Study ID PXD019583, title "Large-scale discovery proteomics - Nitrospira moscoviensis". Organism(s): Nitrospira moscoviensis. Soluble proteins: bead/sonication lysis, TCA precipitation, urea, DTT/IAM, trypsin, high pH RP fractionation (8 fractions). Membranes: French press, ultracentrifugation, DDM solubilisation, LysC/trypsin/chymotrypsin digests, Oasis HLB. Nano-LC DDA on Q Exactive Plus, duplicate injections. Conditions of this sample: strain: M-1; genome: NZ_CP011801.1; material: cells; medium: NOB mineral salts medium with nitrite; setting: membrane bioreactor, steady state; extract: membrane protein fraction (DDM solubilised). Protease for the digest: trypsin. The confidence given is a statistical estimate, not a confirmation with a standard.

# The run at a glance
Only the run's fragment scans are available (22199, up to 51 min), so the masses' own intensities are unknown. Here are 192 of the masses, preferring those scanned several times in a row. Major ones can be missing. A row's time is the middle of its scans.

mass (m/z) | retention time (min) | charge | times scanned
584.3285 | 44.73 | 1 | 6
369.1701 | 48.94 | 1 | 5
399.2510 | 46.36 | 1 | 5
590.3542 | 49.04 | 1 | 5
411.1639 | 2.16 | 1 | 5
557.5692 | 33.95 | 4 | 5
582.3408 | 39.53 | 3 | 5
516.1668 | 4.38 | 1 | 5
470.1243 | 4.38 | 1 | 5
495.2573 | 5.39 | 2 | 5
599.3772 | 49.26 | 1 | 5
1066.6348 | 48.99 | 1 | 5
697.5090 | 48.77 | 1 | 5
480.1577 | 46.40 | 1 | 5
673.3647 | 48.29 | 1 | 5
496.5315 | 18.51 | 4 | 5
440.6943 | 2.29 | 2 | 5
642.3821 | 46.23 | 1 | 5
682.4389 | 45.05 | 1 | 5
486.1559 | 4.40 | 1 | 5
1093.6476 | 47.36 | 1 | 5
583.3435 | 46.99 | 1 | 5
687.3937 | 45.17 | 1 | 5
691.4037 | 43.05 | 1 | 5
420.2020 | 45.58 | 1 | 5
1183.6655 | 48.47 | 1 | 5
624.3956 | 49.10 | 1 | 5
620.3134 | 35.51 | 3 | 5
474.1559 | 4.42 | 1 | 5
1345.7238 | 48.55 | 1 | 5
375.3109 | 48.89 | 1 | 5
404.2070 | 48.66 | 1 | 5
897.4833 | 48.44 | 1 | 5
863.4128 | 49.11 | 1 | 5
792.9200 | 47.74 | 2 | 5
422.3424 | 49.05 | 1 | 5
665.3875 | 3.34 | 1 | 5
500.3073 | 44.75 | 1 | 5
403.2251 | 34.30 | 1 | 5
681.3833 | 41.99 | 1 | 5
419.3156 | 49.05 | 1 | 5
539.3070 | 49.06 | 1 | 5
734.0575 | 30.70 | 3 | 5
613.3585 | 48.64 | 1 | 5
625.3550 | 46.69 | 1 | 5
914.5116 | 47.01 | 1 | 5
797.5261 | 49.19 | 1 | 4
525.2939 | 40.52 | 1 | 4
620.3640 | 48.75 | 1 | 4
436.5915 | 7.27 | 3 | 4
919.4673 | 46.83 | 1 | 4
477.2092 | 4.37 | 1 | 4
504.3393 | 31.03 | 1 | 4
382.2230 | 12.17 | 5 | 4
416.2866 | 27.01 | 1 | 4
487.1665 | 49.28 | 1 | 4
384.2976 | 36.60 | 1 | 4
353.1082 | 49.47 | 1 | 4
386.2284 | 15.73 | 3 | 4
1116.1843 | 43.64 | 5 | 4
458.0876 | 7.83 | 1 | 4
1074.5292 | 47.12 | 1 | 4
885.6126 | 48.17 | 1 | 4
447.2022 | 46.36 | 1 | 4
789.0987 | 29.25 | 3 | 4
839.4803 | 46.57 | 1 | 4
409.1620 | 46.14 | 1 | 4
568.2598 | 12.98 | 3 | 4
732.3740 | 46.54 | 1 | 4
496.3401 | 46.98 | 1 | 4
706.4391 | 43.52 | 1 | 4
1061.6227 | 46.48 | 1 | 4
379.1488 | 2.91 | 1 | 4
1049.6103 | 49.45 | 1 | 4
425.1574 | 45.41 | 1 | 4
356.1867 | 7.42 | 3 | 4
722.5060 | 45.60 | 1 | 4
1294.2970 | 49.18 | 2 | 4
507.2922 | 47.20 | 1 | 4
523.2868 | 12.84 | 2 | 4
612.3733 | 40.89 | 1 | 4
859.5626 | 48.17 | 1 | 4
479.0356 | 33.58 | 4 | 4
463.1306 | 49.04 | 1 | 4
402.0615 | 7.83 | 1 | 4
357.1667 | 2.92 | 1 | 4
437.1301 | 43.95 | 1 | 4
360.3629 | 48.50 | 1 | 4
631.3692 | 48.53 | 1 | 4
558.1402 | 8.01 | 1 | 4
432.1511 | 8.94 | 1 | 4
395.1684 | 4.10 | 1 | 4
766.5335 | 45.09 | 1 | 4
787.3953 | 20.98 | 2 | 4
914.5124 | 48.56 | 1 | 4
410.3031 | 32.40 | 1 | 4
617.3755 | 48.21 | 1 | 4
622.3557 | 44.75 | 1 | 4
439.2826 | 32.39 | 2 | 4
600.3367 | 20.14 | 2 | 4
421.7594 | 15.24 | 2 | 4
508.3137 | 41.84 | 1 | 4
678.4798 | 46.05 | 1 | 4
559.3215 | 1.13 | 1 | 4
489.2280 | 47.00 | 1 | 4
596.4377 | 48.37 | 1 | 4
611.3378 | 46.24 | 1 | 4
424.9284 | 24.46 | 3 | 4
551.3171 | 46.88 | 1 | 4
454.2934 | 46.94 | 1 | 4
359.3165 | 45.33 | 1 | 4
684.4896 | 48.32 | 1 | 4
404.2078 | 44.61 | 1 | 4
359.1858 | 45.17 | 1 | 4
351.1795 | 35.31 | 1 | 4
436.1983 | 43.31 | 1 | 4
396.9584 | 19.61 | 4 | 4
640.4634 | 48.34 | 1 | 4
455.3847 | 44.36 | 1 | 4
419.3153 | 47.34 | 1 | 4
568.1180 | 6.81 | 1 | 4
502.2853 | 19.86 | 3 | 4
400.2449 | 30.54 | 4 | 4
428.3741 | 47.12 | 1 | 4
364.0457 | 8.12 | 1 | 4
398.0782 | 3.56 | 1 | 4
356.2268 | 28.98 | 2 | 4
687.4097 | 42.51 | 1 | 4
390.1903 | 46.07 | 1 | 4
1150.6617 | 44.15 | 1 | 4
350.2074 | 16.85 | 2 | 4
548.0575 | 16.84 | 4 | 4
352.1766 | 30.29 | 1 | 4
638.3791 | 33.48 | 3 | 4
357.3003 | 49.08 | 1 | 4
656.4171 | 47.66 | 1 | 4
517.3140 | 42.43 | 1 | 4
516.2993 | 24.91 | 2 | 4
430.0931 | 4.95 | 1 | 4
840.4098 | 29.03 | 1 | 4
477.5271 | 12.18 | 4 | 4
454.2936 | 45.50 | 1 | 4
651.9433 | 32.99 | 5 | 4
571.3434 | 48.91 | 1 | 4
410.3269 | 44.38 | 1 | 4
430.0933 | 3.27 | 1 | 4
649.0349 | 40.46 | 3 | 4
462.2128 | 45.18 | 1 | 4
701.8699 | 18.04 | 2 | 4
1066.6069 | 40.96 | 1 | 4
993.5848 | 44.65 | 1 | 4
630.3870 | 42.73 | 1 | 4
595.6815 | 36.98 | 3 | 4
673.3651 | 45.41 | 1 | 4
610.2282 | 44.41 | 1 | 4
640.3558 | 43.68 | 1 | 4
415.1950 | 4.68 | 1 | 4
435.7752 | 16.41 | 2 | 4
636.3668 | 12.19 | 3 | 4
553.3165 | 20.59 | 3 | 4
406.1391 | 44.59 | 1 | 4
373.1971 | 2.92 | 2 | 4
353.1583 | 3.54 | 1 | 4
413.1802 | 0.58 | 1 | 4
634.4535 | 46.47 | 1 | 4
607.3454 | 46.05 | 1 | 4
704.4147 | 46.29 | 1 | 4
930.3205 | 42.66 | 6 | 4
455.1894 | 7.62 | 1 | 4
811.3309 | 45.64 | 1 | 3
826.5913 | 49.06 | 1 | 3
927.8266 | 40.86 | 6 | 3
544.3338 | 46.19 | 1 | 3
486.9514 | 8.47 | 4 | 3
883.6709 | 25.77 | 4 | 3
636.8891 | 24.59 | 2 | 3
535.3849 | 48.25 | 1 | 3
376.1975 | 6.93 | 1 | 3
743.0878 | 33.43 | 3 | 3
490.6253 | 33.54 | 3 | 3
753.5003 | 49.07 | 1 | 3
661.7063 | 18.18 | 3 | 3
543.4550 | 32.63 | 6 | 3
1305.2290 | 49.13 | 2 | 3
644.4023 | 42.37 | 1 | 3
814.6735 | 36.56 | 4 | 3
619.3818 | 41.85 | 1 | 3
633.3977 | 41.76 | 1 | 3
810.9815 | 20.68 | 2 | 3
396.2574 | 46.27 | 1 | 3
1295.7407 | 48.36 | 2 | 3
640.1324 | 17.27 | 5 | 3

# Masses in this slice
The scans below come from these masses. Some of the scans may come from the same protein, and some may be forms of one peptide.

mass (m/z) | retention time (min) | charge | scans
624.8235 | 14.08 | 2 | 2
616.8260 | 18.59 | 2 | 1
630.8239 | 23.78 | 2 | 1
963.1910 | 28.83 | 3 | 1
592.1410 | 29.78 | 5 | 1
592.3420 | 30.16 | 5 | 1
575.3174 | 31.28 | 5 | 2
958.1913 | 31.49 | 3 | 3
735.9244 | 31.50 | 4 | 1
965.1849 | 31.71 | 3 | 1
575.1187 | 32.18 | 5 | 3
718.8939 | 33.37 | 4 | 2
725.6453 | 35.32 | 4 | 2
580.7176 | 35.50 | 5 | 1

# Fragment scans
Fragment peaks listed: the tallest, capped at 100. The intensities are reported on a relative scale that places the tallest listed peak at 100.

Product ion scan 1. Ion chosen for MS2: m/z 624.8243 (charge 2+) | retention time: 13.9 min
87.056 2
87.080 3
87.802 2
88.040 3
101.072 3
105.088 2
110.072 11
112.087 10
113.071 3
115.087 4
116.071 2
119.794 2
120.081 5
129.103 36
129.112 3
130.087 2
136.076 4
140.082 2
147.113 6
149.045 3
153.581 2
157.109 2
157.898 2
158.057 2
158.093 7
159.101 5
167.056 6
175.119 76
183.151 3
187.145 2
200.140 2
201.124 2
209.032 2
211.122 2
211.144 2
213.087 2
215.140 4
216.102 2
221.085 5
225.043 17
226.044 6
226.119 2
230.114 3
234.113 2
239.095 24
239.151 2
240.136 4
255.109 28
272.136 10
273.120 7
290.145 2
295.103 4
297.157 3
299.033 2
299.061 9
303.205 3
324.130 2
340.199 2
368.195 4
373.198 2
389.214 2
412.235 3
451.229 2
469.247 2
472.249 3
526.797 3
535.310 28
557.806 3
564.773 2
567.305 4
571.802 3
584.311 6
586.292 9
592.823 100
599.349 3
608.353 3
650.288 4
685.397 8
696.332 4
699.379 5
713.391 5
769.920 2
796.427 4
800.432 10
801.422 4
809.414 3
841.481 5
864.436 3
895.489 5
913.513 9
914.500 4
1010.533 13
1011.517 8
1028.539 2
What it could be:
- DRLTINM(ox)VDR	secure
Interpreted peaks: {"87.06": "N immonium", "88.04": "a1", "112.09": "R-17 immonium", "129.11": "R immonium", "157.11": "y1-18", "158.09": "y1-17", "175.12": "y1", "255.11": "b2-17", "272.14": "b2", "273.12": "y2-17", "290.15": "y2", "368.20": "b3-17", "389.21": "y3", "469.25": "b4-17", "472.25": "y4-64", "535.31": "y9-64^2+", "567.31": "y9^2+", "586.29": "y5-64", "592.82": "precursor-64^2+", "599.35": "b5", "650.29": "y5", "685.40": "a6", "699.38": "y6-64", "713.39": "b6", "796.43": "b7-64", "864.44": "y7", "913.51": "y8-64"}

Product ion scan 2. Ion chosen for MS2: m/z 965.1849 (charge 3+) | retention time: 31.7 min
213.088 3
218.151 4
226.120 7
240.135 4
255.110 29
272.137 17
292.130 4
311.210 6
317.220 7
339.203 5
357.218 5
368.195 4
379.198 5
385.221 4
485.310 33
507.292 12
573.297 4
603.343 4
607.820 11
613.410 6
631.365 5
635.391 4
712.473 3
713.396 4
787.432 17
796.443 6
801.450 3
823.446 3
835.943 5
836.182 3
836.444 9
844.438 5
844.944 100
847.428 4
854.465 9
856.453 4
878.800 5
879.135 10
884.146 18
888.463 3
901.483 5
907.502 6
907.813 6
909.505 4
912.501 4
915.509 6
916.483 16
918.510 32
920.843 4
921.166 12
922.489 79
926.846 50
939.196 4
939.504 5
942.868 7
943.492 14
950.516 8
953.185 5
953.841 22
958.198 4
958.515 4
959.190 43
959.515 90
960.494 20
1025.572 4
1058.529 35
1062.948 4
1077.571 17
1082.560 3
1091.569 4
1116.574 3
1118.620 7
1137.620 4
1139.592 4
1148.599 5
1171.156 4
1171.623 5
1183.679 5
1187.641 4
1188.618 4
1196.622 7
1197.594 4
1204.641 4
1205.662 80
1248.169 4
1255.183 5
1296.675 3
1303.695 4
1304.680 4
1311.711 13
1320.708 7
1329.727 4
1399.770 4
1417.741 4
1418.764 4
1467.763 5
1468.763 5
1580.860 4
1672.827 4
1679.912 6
What it could be: none found

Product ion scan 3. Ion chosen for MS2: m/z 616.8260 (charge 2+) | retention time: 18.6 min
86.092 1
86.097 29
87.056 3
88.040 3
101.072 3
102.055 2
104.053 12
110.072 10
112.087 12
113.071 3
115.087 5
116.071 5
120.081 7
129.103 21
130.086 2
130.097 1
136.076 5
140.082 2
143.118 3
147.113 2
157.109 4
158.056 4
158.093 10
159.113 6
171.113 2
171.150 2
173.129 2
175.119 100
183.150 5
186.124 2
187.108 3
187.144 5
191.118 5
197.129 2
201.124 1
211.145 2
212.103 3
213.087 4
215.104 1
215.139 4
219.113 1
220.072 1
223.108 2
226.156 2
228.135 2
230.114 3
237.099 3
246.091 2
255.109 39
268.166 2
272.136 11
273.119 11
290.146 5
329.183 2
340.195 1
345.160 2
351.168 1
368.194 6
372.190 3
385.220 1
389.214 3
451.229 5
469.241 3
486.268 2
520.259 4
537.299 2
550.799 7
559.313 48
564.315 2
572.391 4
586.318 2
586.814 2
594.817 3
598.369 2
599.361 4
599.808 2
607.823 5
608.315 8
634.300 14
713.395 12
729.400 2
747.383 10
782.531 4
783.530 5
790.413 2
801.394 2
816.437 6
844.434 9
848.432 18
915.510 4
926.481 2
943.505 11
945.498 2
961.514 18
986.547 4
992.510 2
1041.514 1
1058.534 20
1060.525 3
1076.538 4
Compared with scan 1, this peptide measures about 16.00 Da lighter. The peaks in common include that scan's b2, b6, y1, y2 and y3. Shifted by that mass, divided by the ion's charge: that scan's y5 to 634.30, y7 to 848.43, y9^2+ to 559.31.
What it could be:
- DRLTINMVDR	secure
Interpreted peaks: {"86.10": "L/I immonium", "87.06": "N immonium", "88.04": "a1", "104.05": "M immonium", "112.09": "R-17 immonium", "157.11": "y1-18", "158.09": "y1-17", "175.12": "y1", "187.11": "int(VD-28)", "187.14": "int(LT-28)", "197.13": "int(LT-18)", "215.10": "int(VD)", "215.14": "int(LT)", "228.14": "int(IN)", "246.09": "int(NM)", "255.11": "b2-17", "272.14": "b2", "273.12": "y2-17", "290.15": "y2", "329.18": "int(TIN)", "345.16": "int(NMV)", "368.19": "b3-17", "372.19": "y3-17", "385.22": "b3", "389.21": "y3", "469.24": "b4-17", "486.27": "b4", "520.26": "y4", "550.80": "y9-17^2+", "559.31": "y9^2+", "607.82": "precursor-18^2+", "608.32": "precursor-17^2+", "634.30": "y5", "713.40": "b6", "747.38": "y6", "816.44": "a7", "844.43": "b7", "848.43": "y7", "915.51": "a8", "926.48": "b8-17", "943.51": "b8", "961.51": "y8", "1041.51": "b9-17", "1058.53": "b9"}

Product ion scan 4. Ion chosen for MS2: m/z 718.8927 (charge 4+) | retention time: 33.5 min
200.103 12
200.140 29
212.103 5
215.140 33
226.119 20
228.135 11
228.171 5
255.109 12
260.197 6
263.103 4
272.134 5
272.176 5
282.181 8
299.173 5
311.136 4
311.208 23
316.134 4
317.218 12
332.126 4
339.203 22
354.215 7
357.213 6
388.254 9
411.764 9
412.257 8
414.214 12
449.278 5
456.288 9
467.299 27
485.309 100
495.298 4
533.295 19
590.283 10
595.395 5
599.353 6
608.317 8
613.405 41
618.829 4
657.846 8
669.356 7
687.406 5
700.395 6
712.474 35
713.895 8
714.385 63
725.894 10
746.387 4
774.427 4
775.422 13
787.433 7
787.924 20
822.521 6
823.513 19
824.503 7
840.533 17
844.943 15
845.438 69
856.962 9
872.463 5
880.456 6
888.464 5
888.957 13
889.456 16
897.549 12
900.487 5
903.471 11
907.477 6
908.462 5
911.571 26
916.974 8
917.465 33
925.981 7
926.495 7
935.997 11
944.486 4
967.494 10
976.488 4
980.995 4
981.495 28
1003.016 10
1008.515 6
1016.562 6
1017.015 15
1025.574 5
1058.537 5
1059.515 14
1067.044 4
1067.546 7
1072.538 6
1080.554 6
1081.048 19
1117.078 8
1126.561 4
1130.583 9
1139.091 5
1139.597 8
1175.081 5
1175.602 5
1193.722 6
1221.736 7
What it could be:
- DRLTIN(deam)MVDRVLFDSGQAQVKPAGLK	probable
Interpreted peaks: {"200.10": "int(QA)", "200.14": "int(QV-28)", "215.14": "int(LT)", "226.12": "int(PAG)", "228.14": "int(QV)", "228.17": "int(VK)", "255.11": "b2-17", "260.20": "y2", "263.10": "int(FD)", "272.13": "b2", "299.17": "int(AQV)", "317.22": "y3", "339.20": "int(PAGL)", "354.22": "int(KPAG)", "388.25": "y4", "412.26": "y8-17^2+", "414.21": "b7-18^2+", "456.29": "y9^2+", "485.31": "y5", "599.35": "b5", "608.32": "b10^2+", "613.41": "y6", "657.85": "b11^2+", "712.47": "y7", "714.39": "b6", "787.92": "b13^2+", "823.51": "y8-17", "840.53": "y8", "845.44": "b14^2+", "888.96": "b15^2+", "889.46": "b15^2+ iso1", "908.46": "b16-18^2+", "911.57": "y9", "917.47": "b16^2+", "944.49": "b8", "981.50": "b17^2+", "1017.02": "b18^2+", "1059.52": "b9", "1072.54": "b19-17^2+", "1081.05": "b19^2+", "1130.58": "b20^2+"}

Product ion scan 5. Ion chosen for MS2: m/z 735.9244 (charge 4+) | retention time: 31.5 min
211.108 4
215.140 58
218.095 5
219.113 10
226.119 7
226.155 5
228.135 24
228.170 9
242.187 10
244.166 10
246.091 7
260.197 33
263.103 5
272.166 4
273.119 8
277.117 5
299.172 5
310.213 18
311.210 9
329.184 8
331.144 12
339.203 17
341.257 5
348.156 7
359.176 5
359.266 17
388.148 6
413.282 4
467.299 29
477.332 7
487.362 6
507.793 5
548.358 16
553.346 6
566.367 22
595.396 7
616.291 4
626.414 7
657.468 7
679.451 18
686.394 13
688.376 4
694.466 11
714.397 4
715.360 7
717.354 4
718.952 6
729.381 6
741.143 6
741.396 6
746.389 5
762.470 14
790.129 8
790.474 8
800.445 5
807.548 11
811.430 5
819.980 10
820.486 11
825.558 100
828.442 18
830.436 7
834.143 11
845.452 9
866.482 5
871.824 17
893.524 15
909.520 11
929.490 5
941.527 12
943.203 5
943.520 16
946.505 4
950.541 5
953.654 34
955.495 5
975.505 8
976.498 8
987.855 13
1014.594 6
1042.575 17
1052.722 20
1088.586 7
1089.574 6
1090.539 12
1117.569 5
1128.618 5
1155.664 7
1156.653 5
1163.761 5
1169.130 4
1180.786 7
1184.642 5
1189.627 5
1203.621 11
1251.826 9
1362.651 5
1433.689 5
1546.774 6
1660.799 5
What it could be:
- LTINMVDRVLFDSGQAQVKPAGLKVLK	secure
Interpreted peaks: {"215.14": "b2", "218.10": "int(NM-28)", "226.12": "int(PAG)", "226.16": "int(KP)", "228.14": "int(IN)", "228.17": "int(VK)", "242.19": "y2-18", "246.09": "int(NM)", "260.20": "y2", "263.10": "int(FD)", "273.12": "int(SGQ)", "299.17": "int(AQV)", "310.21": "b3-18", "329.18": "int(TIN)", "339.20": "int(PAGL)", "341.26": "y3-18", "359.18": "int(INM)", "359.27": "y3", "388.15": "int(DSGQ)", "413.28": "y8^2+", "467.30": "int(PAGLK)", "477.33": "y9^2+", "487.36": "y4", "566.37": "int(PAGLKV)", "626.41": "y12^2+", "657.47": "y6", "718.95": "y14^2+", "762.47": "y15^2+", "790.13": "y22^3+", "819.98": "y16^2+", "820.49": "y16^2+ iso1", "825.56": "y8", "871.82": "y24^3+", "893.52": "y17^2+", "909.52": "y25^3+", "943.20": "y26^3+", "953.65": "y9", "1042.58": "b9", "1052.72": "y10", "1155.66": "b10", "1163.76": "y11-17", "1180.79": "y11", "1251.83": "y12"}

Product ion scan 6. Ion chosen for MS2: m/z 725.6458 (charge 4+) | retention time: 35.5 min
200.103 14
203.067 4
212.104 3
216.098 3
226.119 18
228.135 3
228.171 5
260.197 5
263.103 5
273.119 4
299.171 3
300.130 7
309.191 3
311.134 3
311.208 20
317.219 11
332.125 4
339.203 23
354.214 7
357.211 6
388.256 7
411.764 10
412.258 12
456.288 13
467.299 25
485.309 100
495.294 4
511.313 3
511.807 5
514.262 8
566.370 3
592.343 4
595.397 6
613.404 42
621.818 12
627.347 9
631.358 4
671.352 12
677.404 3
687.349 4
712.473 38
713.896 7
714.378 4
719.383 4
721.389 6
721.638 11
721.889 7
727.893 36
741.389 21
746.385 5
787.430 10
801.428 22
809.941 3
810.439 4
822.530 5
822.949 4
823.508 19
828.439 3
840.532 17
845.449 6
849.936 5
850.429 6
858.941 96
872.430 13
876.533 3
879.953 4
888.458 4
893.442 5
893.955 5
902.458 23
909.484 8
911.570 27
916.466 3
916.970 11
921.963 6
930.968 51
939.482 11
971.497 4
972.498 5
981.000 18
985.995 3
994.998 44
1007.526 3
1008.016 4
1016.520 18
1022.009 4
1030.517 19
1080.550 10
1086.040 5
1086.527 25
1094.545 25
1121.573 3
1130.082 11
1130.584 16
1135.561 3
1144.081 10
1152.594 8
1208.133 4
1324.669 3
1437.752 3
What it could be: none found

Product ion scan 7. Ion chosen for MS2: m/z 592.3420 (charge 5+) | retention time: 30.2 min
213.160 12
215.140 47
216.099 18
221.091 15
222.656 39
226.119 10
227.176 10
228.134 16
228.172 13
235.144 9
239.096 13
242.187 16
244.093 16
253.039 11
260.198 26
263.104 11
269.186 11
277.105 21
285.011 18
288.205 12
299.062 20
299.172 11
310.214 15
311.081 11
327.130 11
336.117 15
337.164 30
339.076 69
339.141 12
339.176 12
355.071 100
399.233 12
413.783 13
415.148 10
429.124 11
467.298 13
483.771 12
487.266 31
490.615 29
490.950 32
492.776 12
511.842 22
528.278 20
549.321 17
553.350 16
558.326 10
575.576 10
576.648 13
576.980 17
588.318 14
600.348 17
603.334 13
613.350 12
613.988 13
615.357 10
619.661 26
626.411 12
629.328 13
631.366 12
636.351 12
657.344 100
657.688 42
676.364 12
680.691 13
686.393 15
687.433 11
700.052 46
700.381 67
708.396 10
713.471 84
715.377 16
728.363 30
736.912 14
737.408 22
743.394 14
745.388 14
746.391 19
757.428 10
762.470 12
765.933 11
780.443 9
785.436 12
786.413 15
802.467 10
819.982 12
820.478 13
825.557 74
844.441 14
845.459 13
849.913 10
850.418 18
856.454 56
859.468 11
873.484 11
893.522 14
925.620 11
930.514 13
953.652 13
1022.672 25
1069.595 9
What it could be:
- LTINM(ox)VDRVLFDSGQAQVKPAGLKVLK as its M+1 isotope	probable
Interpreted peaks: {"215.14": "b2", "242.19": "y2-18", "260.20": "y2", "310.21": "b3-18", "626.41": "y12^2+", "762.47": "y15^2+", "786.41": "b22^3+", "819.98": "y16^2+", "820.48": "y16^2+ iso1", "825.56": "y8", "893.52": "y17^2+", "953.65": "y9"}

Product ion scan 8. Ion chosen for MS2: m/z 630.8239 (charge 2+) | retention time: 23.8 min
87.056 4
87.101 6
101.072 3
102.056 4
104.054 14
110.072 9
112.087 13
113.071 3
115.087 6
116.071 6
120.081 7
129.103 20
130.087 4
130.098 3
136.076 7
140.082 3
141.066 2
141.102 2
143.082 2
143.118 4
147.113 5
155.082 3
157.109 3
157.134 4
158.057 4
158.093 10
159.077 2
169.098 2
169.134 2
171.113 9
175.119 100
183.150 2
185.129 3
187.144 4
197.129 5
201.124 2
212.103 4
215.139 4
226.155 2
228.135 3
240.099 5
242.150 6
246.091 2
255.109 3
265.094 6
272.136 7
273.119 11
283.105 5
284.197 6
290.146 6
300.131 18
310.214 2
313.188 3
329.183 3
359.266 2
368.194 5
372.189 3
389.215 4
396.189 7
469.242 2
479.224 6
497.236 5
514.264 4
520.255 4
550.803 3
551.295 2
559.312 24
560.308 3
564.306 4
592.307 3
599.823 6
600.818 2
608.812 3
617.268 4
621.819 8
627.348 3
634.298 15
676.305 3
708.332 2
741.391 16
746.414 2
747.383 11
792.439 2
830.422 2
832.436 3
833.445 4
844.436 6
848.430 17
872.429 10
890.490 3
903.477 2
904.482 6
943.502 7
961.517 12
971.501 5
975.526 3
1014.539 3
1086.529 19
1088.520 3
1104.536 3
Relative to scan 3, the neutral mass is about 28.00 Da heavier. The peaks in common include that scan's y2, y3, y4, y5, y6, y7, y8 and y9^2+. Moved by the same mass: scan 3's b2 to 300.13, b4 to 514.26, b6 to 741.39, b7 to 872.43, b8 to 971.50.
What it could be:
- (fo)-DRLTINMVDR	probable
Interpreted peaks: {"87.06": "N immonium", "104.05": "M immonium", "112.09": "R-17 immonium", "157.11": "y1-18", "158.09": "y1-17", "175.12": "y1", "187.14": "int(LT-28)", "197.13": "int(LT-18)", "215.14": "int(LT)", "228.14": "int(IN)", "246.09": "int(NM)", "272.14": "a2", "273.12": "y2-17", "283.11": "b2-17", "290.15": "y2", "300.13": "b2", "329.18": "int(TIN)", "372.19": "y3-17", "389.22": "y3", "396.19": "b3-17", "497.24": "b4-17", "514.26": "b4", "520.26": "y4", "550.80": "y9-17^2+", "559.31": "y9^2+", "617.27": "y5-17", "621.82": "precursor-18^2+", "627.35": "b5", "634.30": "y5", "741.39": "b6", "747.38": "y6", "830.42": "y7-18", "844.44": "a7", "848.43": "y7", "872.43": "b7", "943.50": "y8-18", "961.52": "y8", "971.50": "b8", "1086.53": "b9"}

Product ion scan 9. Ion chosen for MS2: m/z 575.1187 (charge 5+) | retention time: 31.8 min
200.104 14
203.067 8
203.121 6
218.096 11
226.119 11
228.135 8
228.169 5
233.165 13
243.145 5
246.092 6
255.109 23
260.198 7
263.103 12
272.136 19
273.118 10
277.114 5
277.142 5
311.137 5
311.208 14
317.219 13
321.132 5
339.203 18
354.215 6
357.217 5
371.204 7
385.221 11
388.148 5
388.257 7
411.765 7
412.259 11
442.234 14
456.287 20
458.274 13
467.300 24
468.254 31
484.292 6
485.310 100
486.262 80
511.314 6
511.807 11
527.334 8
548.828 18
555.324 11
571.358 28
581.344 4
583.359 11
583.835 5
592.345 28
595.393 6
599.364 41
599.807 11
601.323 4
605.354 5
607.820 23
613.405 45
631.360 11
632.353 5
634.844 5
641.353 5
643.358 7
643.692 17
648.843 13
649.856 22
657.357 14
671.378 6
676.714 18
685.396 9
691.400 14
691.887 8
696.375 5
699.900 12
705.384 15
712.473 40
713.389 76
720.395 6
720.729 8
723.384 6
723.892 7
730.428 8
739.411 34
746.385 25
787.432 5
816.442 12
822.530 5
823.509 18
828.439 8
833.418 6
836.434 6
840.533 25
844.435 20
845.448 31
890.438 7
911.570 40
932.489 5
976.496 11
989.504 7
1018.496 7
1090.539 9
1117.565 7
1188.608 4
Against scan 4, this peptide measures about 0.98 Da lighter. Shared peaks include that scan's y3, y4, y5, y6, y7, y8, y9 and y9^2+. Moved by the same mass, divided by the ion's charge: that scan's b6 to 713.39, b10^2+ to 607.82, b11^2+ to 657.36, b13^2+ to 787.43.
What it could be:
- DRLTINMVDRVLFDSGQAQVKPAGLK	secure
Interpreted peaks: {"200.10": "int(QA)", "203.07": "int(DS)", "218.10": "int(NM-28)", "226.12": "int(PAG)", "228.14": "int(IN)", "228.17": "int(VK)", "246.09": "int(NM)", "255.11": "b2-17", "260.20": "y2", "263.10": "int(FD)", "272.14": "b2", "273.12": "int(SGQ)", "317.22": "y3", "339.20": "int(PAGL)", "354.22": "int(KPAG)", "371.20": "int(VDR)", "385.22": "b3", "388.15": "int(DSGQ)", "388.26": "y4", "412.26": "y8-17^2+", "456.29": "y9^2+", "468.25": "b4-18", "484.29": "int(DRVL)", "485.31": "y5", "511.81": "y10-17^2+", "548.83": "y11^2+", "581.34": "b5-18", "583.84": "y12-17^2+", "592.35": "y12^2+", "605.35": "y17^3+", "607.82": "b10^2+", "613.41": "y6", "643.69": "y18^3+", "648.84": "b11-17^2+", "649.86": "y13^2+", "657.36": "b11^2+", "676.71": "y19^3+", "685.40": "a6", "696.38": "b6-17", "705.38": "b12-17^2+", "712.47": "y7", "713.39": "b6", "720.40": "y20^3+", "720.73": "y20^3+ iso1", "787.43": "b13^2+", "816.44": "a7", "823.51": "y8-17", "836.43": "b14-17^2+", "840.53": "y8", "844.44": "b7", "911.57": "y9"}

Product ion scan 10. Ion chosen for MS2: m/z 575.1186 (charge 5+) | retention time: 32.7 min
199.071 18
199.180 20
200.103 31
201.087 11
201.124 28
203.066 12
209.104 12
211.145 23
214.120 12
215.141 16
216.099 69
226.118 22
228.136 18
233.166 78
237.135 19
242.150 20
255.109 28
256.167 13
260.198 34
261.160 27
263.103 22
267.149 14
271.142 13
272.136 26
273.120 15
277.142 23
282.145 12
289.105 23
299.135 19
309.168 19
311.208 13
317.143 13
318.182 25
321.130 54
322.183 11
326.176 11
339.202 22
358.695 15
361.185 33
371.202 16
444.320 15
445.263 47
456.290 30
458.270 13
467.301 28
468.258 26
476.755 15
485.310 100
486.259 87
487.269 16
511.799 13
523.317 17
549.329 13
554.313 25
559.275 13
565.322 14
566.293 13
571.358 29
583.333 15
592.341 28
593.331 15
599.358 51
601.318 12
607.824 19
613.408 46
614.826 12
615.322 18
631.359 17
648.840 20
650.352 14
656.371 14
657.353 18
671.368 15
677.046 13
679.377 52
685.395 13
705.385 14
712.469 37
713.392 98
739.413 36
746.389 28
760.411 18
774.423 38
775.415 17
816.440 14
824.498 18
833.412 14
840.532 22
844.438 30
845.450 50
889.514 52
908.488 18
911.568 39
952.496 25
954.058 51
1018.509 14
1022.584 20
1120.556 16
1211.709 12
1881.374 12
Same precursor as scan 9. Shared peaks include that scan's y2, y5, y6, y7, y8, y9, y9^2+ and y12^2+.
What it could be:
- DRLTINMVDRVLFDSGQAQVKPAGLK	secure
Interpreted peaks: {"226.12": "int(PAG)", "242.15": "int(AGL)", "255.11": "b2-17", "260.20": "y2", "272.14": "b2", "273.12": "int(SGQ)", "339.20": "int(PAGL)", "371.20": "int(VDR)", "456.29": "y9^2+", "458.27": "a4", "468.26": "b4-18", "485.31": "y5", "486.26": "b4", "511.80": "y10-17^2+", "571.36": "a5", "583.33": "y12-18^2+", "592.34": "y12^2+", "599.36": "b5", "607.82": "b10^2+", "613.41": "y6", "648.84": "b11-17^2+", "657.35": "b11^2+", "705.39": "b12-17^2+", "712.47": "y7", "713.39": "b6", "816.44": "a7", "840.53": "y8", "844.44": "b7", "911.57": "y9", "1022.58": "y10-17"}

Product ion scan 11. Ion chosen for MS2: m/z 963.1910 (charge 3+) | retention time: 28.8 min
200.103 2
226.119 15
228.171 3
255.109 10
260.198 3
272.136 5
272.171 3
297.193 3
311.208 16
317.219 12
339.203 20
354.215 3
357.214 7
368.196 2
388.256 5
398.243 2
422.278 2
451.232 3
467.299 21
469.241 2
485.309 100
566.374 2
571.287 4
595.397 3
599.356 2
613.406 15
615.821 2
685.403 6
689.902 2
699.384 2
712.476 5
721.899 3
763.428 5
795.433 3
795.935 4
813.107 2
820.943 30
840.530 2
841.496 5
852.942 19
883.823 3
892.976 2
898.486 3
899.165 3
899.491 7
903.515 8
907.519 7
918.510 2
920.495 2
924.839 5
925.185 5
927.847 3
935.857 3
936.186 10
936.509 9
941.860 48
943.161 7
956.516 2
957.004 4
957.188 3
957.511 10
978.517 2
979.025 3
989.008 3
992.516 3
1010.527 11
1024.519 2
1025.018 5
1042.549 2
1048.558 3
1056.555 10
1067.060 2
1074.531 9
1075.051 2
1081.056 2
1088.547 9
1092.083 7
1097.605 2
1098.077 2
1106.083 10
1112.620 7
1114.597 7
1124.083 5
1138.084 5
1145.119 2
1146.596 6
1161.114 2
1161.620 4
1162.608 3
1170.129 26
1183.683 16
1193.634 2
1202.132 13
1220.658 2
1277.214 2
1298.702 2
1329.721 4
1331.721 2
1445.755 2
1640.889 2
Compared with scan 9, this peptide measures about 15.99 Da heavier. Shared peaks include scan 9's b2, y2, y3, y4, y5, y6, y7 and y8. Shifted by that mass, divided by the ion's charge: scan 9's b10^2+ to 615.82, b13^2+ to 795.43.
What it could be:
- DRLTINM(ox)VDRVLFDSGQAQVKPAGLK	secure
Interpreted peaks: {"200.10": "int(QA)", "226.12": "int(PAG)", "228.17": "int(VK)", "255.11": "b2-17", "260.20": "y2", "272.14": "b2", "297.19": "int(KPA)", "317.22": "y3", "339.20": "int(PAGL)", "354.22": "int(KPAG)", "368.20": "b3-17", "388.26": "y4", "469.24": "b4-17", "485.31": "y5", "599.36": "b5", "613.41": "y6", "615.82": "b10^2+", "712.48": "y7", "721.90": "b12^2+", "795.43": "b13^2+", "795.94": "b13^2+ iso1", "840.53": "y8", "852.94": "b14^2+", "907.52": "y17^2+", "941.86": "precursor-64^3+", "956.52": "y18-17^2+", "957.19": "precursor-18^3+", "957.51": "precursor-17^3+", "989.01": "b17^2+", "1010.53": "b9-64", "1024.52": "b18^2+", "1025.02": "b18^2+ iso1", "1074.53": "b9", "1088.55": "b19^2+", "1138.08": "b20^2+", "1145.12": "y21^2+", "1183.68": "y12", "1202.13": "b21^2+", "1298.70": "y13", "1640.89": "y16-17"}

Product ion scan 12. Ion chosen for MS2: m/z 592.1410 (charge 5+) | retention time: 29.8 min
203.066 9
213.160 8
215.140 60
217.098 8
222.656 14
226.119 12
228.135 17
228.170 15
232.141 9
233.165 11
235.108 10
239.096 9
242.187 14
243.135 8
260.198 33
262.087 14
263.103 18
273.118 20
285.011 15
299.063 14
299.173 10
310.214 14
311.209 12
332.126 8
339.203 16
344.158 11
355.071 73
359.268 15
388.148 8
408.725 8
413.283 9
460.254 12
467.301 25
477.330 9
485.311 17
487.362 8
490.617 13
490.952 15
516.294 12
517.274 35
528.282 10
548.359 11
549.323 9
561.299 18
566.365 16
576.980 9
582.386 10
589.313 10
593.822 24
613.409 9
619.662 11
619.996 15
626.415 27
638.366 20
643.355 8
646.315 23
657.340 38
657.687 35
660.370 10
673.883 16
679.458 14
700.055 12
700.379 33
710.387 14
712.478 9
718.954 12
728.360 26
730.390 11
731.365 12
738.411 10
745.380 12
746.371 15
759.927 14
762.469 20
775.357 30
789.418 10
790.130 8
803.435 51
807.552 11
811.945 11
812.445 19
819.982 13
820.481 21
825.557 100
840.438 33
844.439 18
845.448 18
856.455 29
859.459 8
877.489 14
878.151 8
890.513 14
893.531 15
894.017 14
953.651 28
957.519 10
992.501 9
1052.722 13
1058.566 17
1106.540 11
Relative to scan 5, the neutral mass is about 16.00 Da heavier. Recurring here: scan 5's y9, y9^2+, y10, y12^2+, y14^2+, y15^2+, y16^2+ and y22^3+. Moved by the same mass: that scan's b9 to 1058.57.
What it could be:
- LTINM(ox)VDRVLFDSGQAQVKPAGLKVLK	secure
Interpreted peaks: {"215.14": "b2", "226.12": "int(PAG)", "242.19": "y2-18", "260.20": "y2", "273.12": "int(SGQ)", "299.17": "int(AQV)", "310.21": "b3-18", "339.20": "int(PAGL)", "344.16": "int(SGQA)", "359.27": "y3", "388.15": "int(DSGQ)", "413.28": "y8^2+", "467.30": "int(PAGLK)", "477.33": "y9^2+", "487.36": "y4", "566.37": "int(PAGLKV)", "582.39": "y11-17^2+", "626.42": "y12^2+", "718.95": "y14^2+", "762.47": "y15^2+", "790.13": "y22^3+", "819.98": "y16^2+", "820.48": "y16^2+ iso1", "825.56": "y8", "953.65": "y9", "1052.72": "y10", "1058.57": "b9"}

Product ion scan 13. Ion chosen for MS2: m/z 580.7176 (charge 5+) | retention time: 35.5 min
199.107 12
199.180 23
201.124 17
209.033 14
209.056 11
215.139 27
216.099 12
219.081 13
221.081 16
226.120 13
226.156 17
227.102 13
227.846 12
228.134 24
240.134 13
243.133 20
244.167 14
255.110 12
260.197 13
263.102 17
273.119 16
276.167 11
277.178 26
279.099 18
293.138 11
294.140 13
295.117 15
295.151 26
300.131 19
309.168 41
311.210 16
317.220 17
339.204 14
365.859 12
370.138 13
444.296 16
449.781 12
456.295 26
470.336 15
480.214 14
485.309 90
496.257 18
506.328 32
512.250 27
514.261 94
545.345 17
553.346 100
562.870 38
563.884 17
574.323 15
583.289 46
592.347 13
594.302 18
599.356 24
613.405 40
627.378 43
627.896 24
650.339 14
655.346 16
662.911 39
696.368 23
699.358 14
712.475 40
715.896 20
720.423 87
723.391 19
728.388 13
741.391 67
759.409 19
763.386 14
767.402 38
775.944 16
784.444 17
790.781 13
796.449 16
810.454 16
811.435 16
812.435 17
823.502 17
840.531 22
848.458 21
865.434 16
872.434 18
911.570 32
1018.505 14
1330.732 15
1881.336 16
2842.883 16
Compared with scan 9, the neutral mass is about 27.99 Da heavier. Recurring here: scan 9's y2, y3, y5, y6, y7, y8, y9 and y12^2+. Moved by the same mass: that scan's b2 to 300.13, b6 to 741.39, b7 to 872.43.
What it could be:
- (fo)-DRLTINMVDRVLFDSGQAQVKPAGLK	probable
Interpreted peaks: {"226.12": "int(PAG)", "255.11": "int(SGQ-18)", "260.20": "y2", "273.12": "int(SGQ)", "300.13": "b2", "317.22": "y3", "339.20": "int(PAGL)", "485.31": "y5", "496.26": "b4-18", "514.26": "b4", "592.35": "y12^2+", "613.41": "y6", "712.48": "y7", "723.39": "y14^2+", "741.39": "b6", "823.50": "y8-17", "840.53": "y8", "872.43": "b7", "911.57": "y9"}

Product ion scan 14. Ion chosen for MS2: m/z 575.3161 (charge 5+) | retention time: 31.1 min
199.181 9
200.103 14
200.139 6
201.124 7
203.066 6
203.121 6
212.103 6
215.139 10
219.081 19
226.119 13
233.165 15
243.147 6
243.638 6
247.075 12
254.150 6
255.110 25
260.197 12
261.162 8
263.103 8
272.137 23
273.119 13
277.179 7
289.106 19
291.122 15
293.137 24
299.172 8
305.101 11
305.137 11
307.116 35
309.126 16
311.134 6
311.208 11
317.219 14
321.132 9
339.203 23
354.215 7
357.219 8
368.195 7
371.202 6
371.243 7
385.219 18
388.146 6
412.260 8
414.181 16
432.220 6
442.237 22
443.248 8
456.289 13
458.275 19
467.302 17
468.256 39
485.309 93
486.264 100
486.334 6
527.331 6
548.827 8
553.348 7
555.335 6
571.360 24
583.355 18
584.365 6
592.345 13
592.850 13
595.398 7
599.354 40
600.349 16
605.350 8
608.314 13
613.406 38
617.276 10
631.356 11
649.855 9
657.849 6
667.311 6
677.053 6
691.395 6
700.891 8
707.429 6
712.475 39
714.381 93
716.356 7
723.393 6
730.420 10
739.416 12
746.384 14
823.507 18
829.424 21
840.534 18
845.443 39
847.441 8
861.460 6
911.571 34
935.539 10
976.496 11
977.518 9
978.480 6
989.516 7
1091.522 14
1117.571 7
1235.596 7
The same neutral mass as scan 4, at another charge, but 2 min earlier. Recurring here: scan 4's y2, y3, y5, y6, y7, y8, y9 and y9^2+.
What it could be:
- DRLTIN(deam)MVDRVLFDSGQAQVKPAGLK	secure
Interpreted peaks: {"200.10": "int(QA)", "203.07": "int(DS)", "215.14": "int(LT)", "219.08": "int(N(deam)M-28)", "226.12": "int(PAG)", "233.17": "int(LF-28)", "243.64": "b4^2+", "247.08": "int(N(deam)M)", "255.11": "b2-17", "260.20": "y2", "261.16": "int(LF)", "263.10": "int(FD)", "272.14": "b2", "273.12": "int(SGQ)", "299.17": "int(AQV)", "317.22": "y3", "339.20": "int(PAGL)", "354.22": "int(KPAG)", "368.20": "b3-17", "371.24": "int(RLT)", "385.22": "b3", "388.15": "int(DSGQ)", "412.26": "y8-17^2+", "456.29": "y9^2+", "458.28": "a4", "468.26": "b4-18", "485.31": "y5", "486.26": "b4", "548.83": "y11^2+", "571.36": "a5", "592.35": "y12^2+", "592.85": "y12^2+ iso1", "599.35": "b5", "605.35": "y17^3+", "608.31": "b10^2+", "613.41": "y6", "649.86": "y13^2+", "657.85": "b11^2+", "712.48": "y7", "714.38": "b6", "723.39": "y14^2+", "823.51": "y8-17", "840.53": "y8", "845.44": "b14^2+", "911.57": "y9"}

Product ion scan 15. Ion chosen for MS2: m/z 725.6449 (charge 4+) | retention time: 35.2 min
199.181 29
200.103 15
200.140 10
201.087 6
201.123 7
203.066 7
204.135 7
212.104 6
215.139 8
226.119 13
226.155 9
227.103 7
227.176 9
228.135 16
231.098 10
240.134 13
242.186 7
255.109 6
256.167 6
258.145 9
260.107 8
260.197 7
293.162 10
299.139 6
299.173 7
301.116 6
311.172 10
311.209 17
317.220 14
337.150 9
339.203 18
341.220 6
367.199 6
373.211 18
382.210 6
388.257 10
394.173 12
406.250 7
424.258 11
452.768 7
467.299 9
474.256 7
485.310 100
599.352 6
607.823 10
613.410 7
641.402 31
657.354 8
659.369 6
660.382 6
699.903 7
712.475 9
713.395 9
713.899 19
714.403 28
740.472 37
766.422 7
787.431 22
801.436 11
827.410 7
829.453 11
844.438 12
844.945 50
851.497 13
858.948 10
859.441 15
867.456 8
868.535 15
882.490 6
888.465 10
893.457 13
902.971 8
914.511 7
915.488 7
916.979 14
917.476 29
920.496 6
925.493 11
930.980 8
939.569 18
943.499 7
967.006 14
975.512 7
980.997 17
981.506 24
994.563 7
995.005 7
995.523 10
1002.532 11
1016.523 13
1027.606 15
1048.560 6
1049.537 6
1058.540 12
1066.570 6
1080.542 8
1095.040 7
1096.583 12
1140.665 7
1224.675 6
The same neutral mass as scan 13, in a different charge state and at about the same time. A modification may sit on another residue here, which would move the fragments between the two sites. Shared peaks include scan 13's y2, y3 and y5.
What it could be:
- DRLTINMVDRVLFDSGQAQVK(fo)PAGLK	probable
Interpreted peaks: {"200.10": "int(QA)", "200.14": "int(IN-28)", "203.07": "int(DS)", "215.14": "int(LT)", "226.12": "int(PAG)", "228.14": "int(IN)", "242.19": "y2-18", "255.11": "b2-17", "256.17": "int(VK(fo))", "260.20": "y2", "299.17": "int(AQV)", "317.22": "y3", "339.20": "int(PAGL)", "382.21": "int(K(fo)PAG)", "388.26": "y4", "424.26": "int(VK(fo)PA)", "485.31": "y5", "599.35": "b5", "607.82": "b10^2+", "641.40": "y6", "657.35": "b11^2+", "713.40": "b6", "713.90": "b12^2+", "714.40": "b12^2+ iso1", "740.47": "y7", "787.43": "b13^2+", "827.41": "b7-17", "844.44": "b7", "844.95": "b14^2+", "851.50": "y8-17", "868.54": "y8", "888.47": "b15^2+", "916.98": "b16^2+", "917.48": "b16^2+ iso1", "925.49": "b8-18", "939.57": "y9", "943.50": "b8", "981.00": "b17^2+", "981.51": "b17^2+ iso1", "1016.52": "b18^2+", "1058.54": "b9", "1080.54": "b19^2+"}

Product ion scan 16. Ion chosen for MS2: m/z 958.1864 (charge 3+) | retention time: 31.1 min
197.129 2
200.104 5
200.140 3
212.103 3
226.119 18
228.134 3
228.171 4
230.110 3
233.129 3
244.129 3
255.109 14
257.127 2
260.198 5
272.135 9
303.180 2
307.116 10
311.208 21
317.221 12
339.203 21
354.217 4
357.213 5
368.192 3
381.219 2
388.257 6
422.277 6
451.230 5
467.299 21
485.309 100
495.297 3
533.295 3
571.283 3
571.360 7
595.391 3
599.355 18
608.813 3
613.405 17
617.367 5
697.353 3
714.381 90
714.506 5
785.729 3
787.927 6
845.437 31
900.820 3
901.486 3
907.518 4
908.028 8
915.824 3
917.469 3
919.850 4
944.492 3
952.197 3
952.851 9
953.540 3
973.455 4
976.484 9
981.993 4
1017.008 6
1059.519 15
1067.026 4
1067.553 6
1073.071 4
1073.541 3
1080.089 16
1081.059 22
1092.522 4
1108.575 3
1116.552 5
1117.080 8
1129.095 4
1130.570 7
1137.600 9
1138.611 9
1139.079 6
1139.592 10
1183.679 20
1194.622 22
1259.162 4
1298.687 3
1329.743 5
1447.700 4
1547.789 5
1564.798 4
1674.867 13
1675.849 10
The same neutral mass as scan 4, at another charge, but 2 min earlier. Recurring here: scan 4's b16^2+, b18^2+, b20^2+, y2, y3, y4, y5 and y6.
What it could be:
- DRLTIN(deam)MVDRVLFDSGQAQVKPAGLK	secure
Interpreted peaks: {"200.10": "int(QA)", "200.14": "int(QV-28)", "226.12": "int(PAG)", "228.13": "int(QV)", "228.17": "int(VK)", "255.11": "b2-17", "257.13": "int(GQA)", "260.20": "y2", "272.14": "b2", "317.22": "y3", "339.20": "int(PAGL)", "354.22": "int(KPAG)", "368.19": "b3-17", "388.26": "y4", "485.31": "y5", "571.36": "a5", "599.36": "b5", "613.41": "y6", "697.35": "b6-17", "714.38": "b6", "787.93": "b13^2+", "845.44": "b14^2+", "907.52": "y17^2+", "908.03": "y17^2+ iso1", "917.47": "b16^2+", "919.85": "y25^3+", "944.49": "b8", "952.20": "precursor-18^3+", "1017.01": "b18^2+", "1059.52": "b9", "1080.09": "y20^2+", "1129.10": "y21-17^2+", "1130.57": "b20^2+", "1137.60": "y21^2+", "1183.68": "y12", "1194.62": "b21^2+"}

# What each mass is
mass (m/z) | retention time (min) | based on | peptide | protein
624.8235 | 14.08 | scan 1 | DRLTINM(ox)VDR | OmpA-like domain-containing protein (A0A0K2GD97)
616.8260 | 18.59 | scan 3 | DRLTINMVDR | OmpA-like domain-containing protein (A0A0K2GD97)
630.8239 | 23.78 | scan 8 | (fo)-DRLTINMVDR | OmpA-like domain-containing protein (A0A0K2GD97)
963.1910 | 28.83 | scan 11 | DRLTINM(ox)VDRVLFDSGQAQVKPAGLK | OmpA-like domain-containing protein (A0A0K2GD97)
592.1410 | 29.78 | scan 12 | LTINM(ox)VDRVLFDSGQAQVKPAGLKVLK | OmpA-like domain-containing protein (A0A0K2GD97)
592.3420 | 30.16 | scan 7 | LTINM(ox)VDRVLFDSGQAQVKPAGLKVLK as its M+1 isotope | OmpA-like domain-containing protein (A0A0K2GD97)
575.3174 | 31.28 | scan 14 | DRLTIN(deam)MVDRVLFDSGQAQVKPAGLK | OmpA-like domain-containing protein (A0A0K2GD97)
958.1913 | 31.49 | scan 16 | DRLTIN(deam)MVDRVLFDSGQAQVKPAGLK | OmpA-like domain-containing protein (A0A0K2GD97)
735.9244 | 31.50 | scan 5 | LTINMVDRVLFDSGQAQVKPAGLKVLK | OmpA-like domain-containing protein (A0A0K2GD97)
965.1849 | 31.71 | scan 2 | unlabelled | -
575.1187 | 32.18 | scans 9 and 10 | DRLTINMVDRVLFDSGQAQVKPAGLK | OmpA-like domain-containing protein (A0A0K2GD97)
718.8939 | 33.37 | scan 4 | DRLTIN(deam)MVDRVLFDSGQAQVKPAGLK | OmpA-like domain-containing protein (A0A0K2GD97)
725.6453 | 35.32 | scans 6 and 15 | DRLTINMVDRVLFDSGQAQVK(fo)PAGLK | OmpA-like domain-containing protein (A0A0K2GD97)
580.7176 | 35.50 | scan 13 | (fo)-DRLTINMVDRVLFDSGQAQVKPAGLK | OmpA-like domain-containing protein (A0A0K2GD97)

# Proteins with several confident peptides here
- Scans 1, 3, 4, 5, 7, 8, 9, 10, 11, 12, 13, 14, 15 and 16: 3 peptides of OmpA-like domain-containing protein (NITMOv2_2507, A0A0K2GD97). These scans cover residues 380-408 of its 513 residues.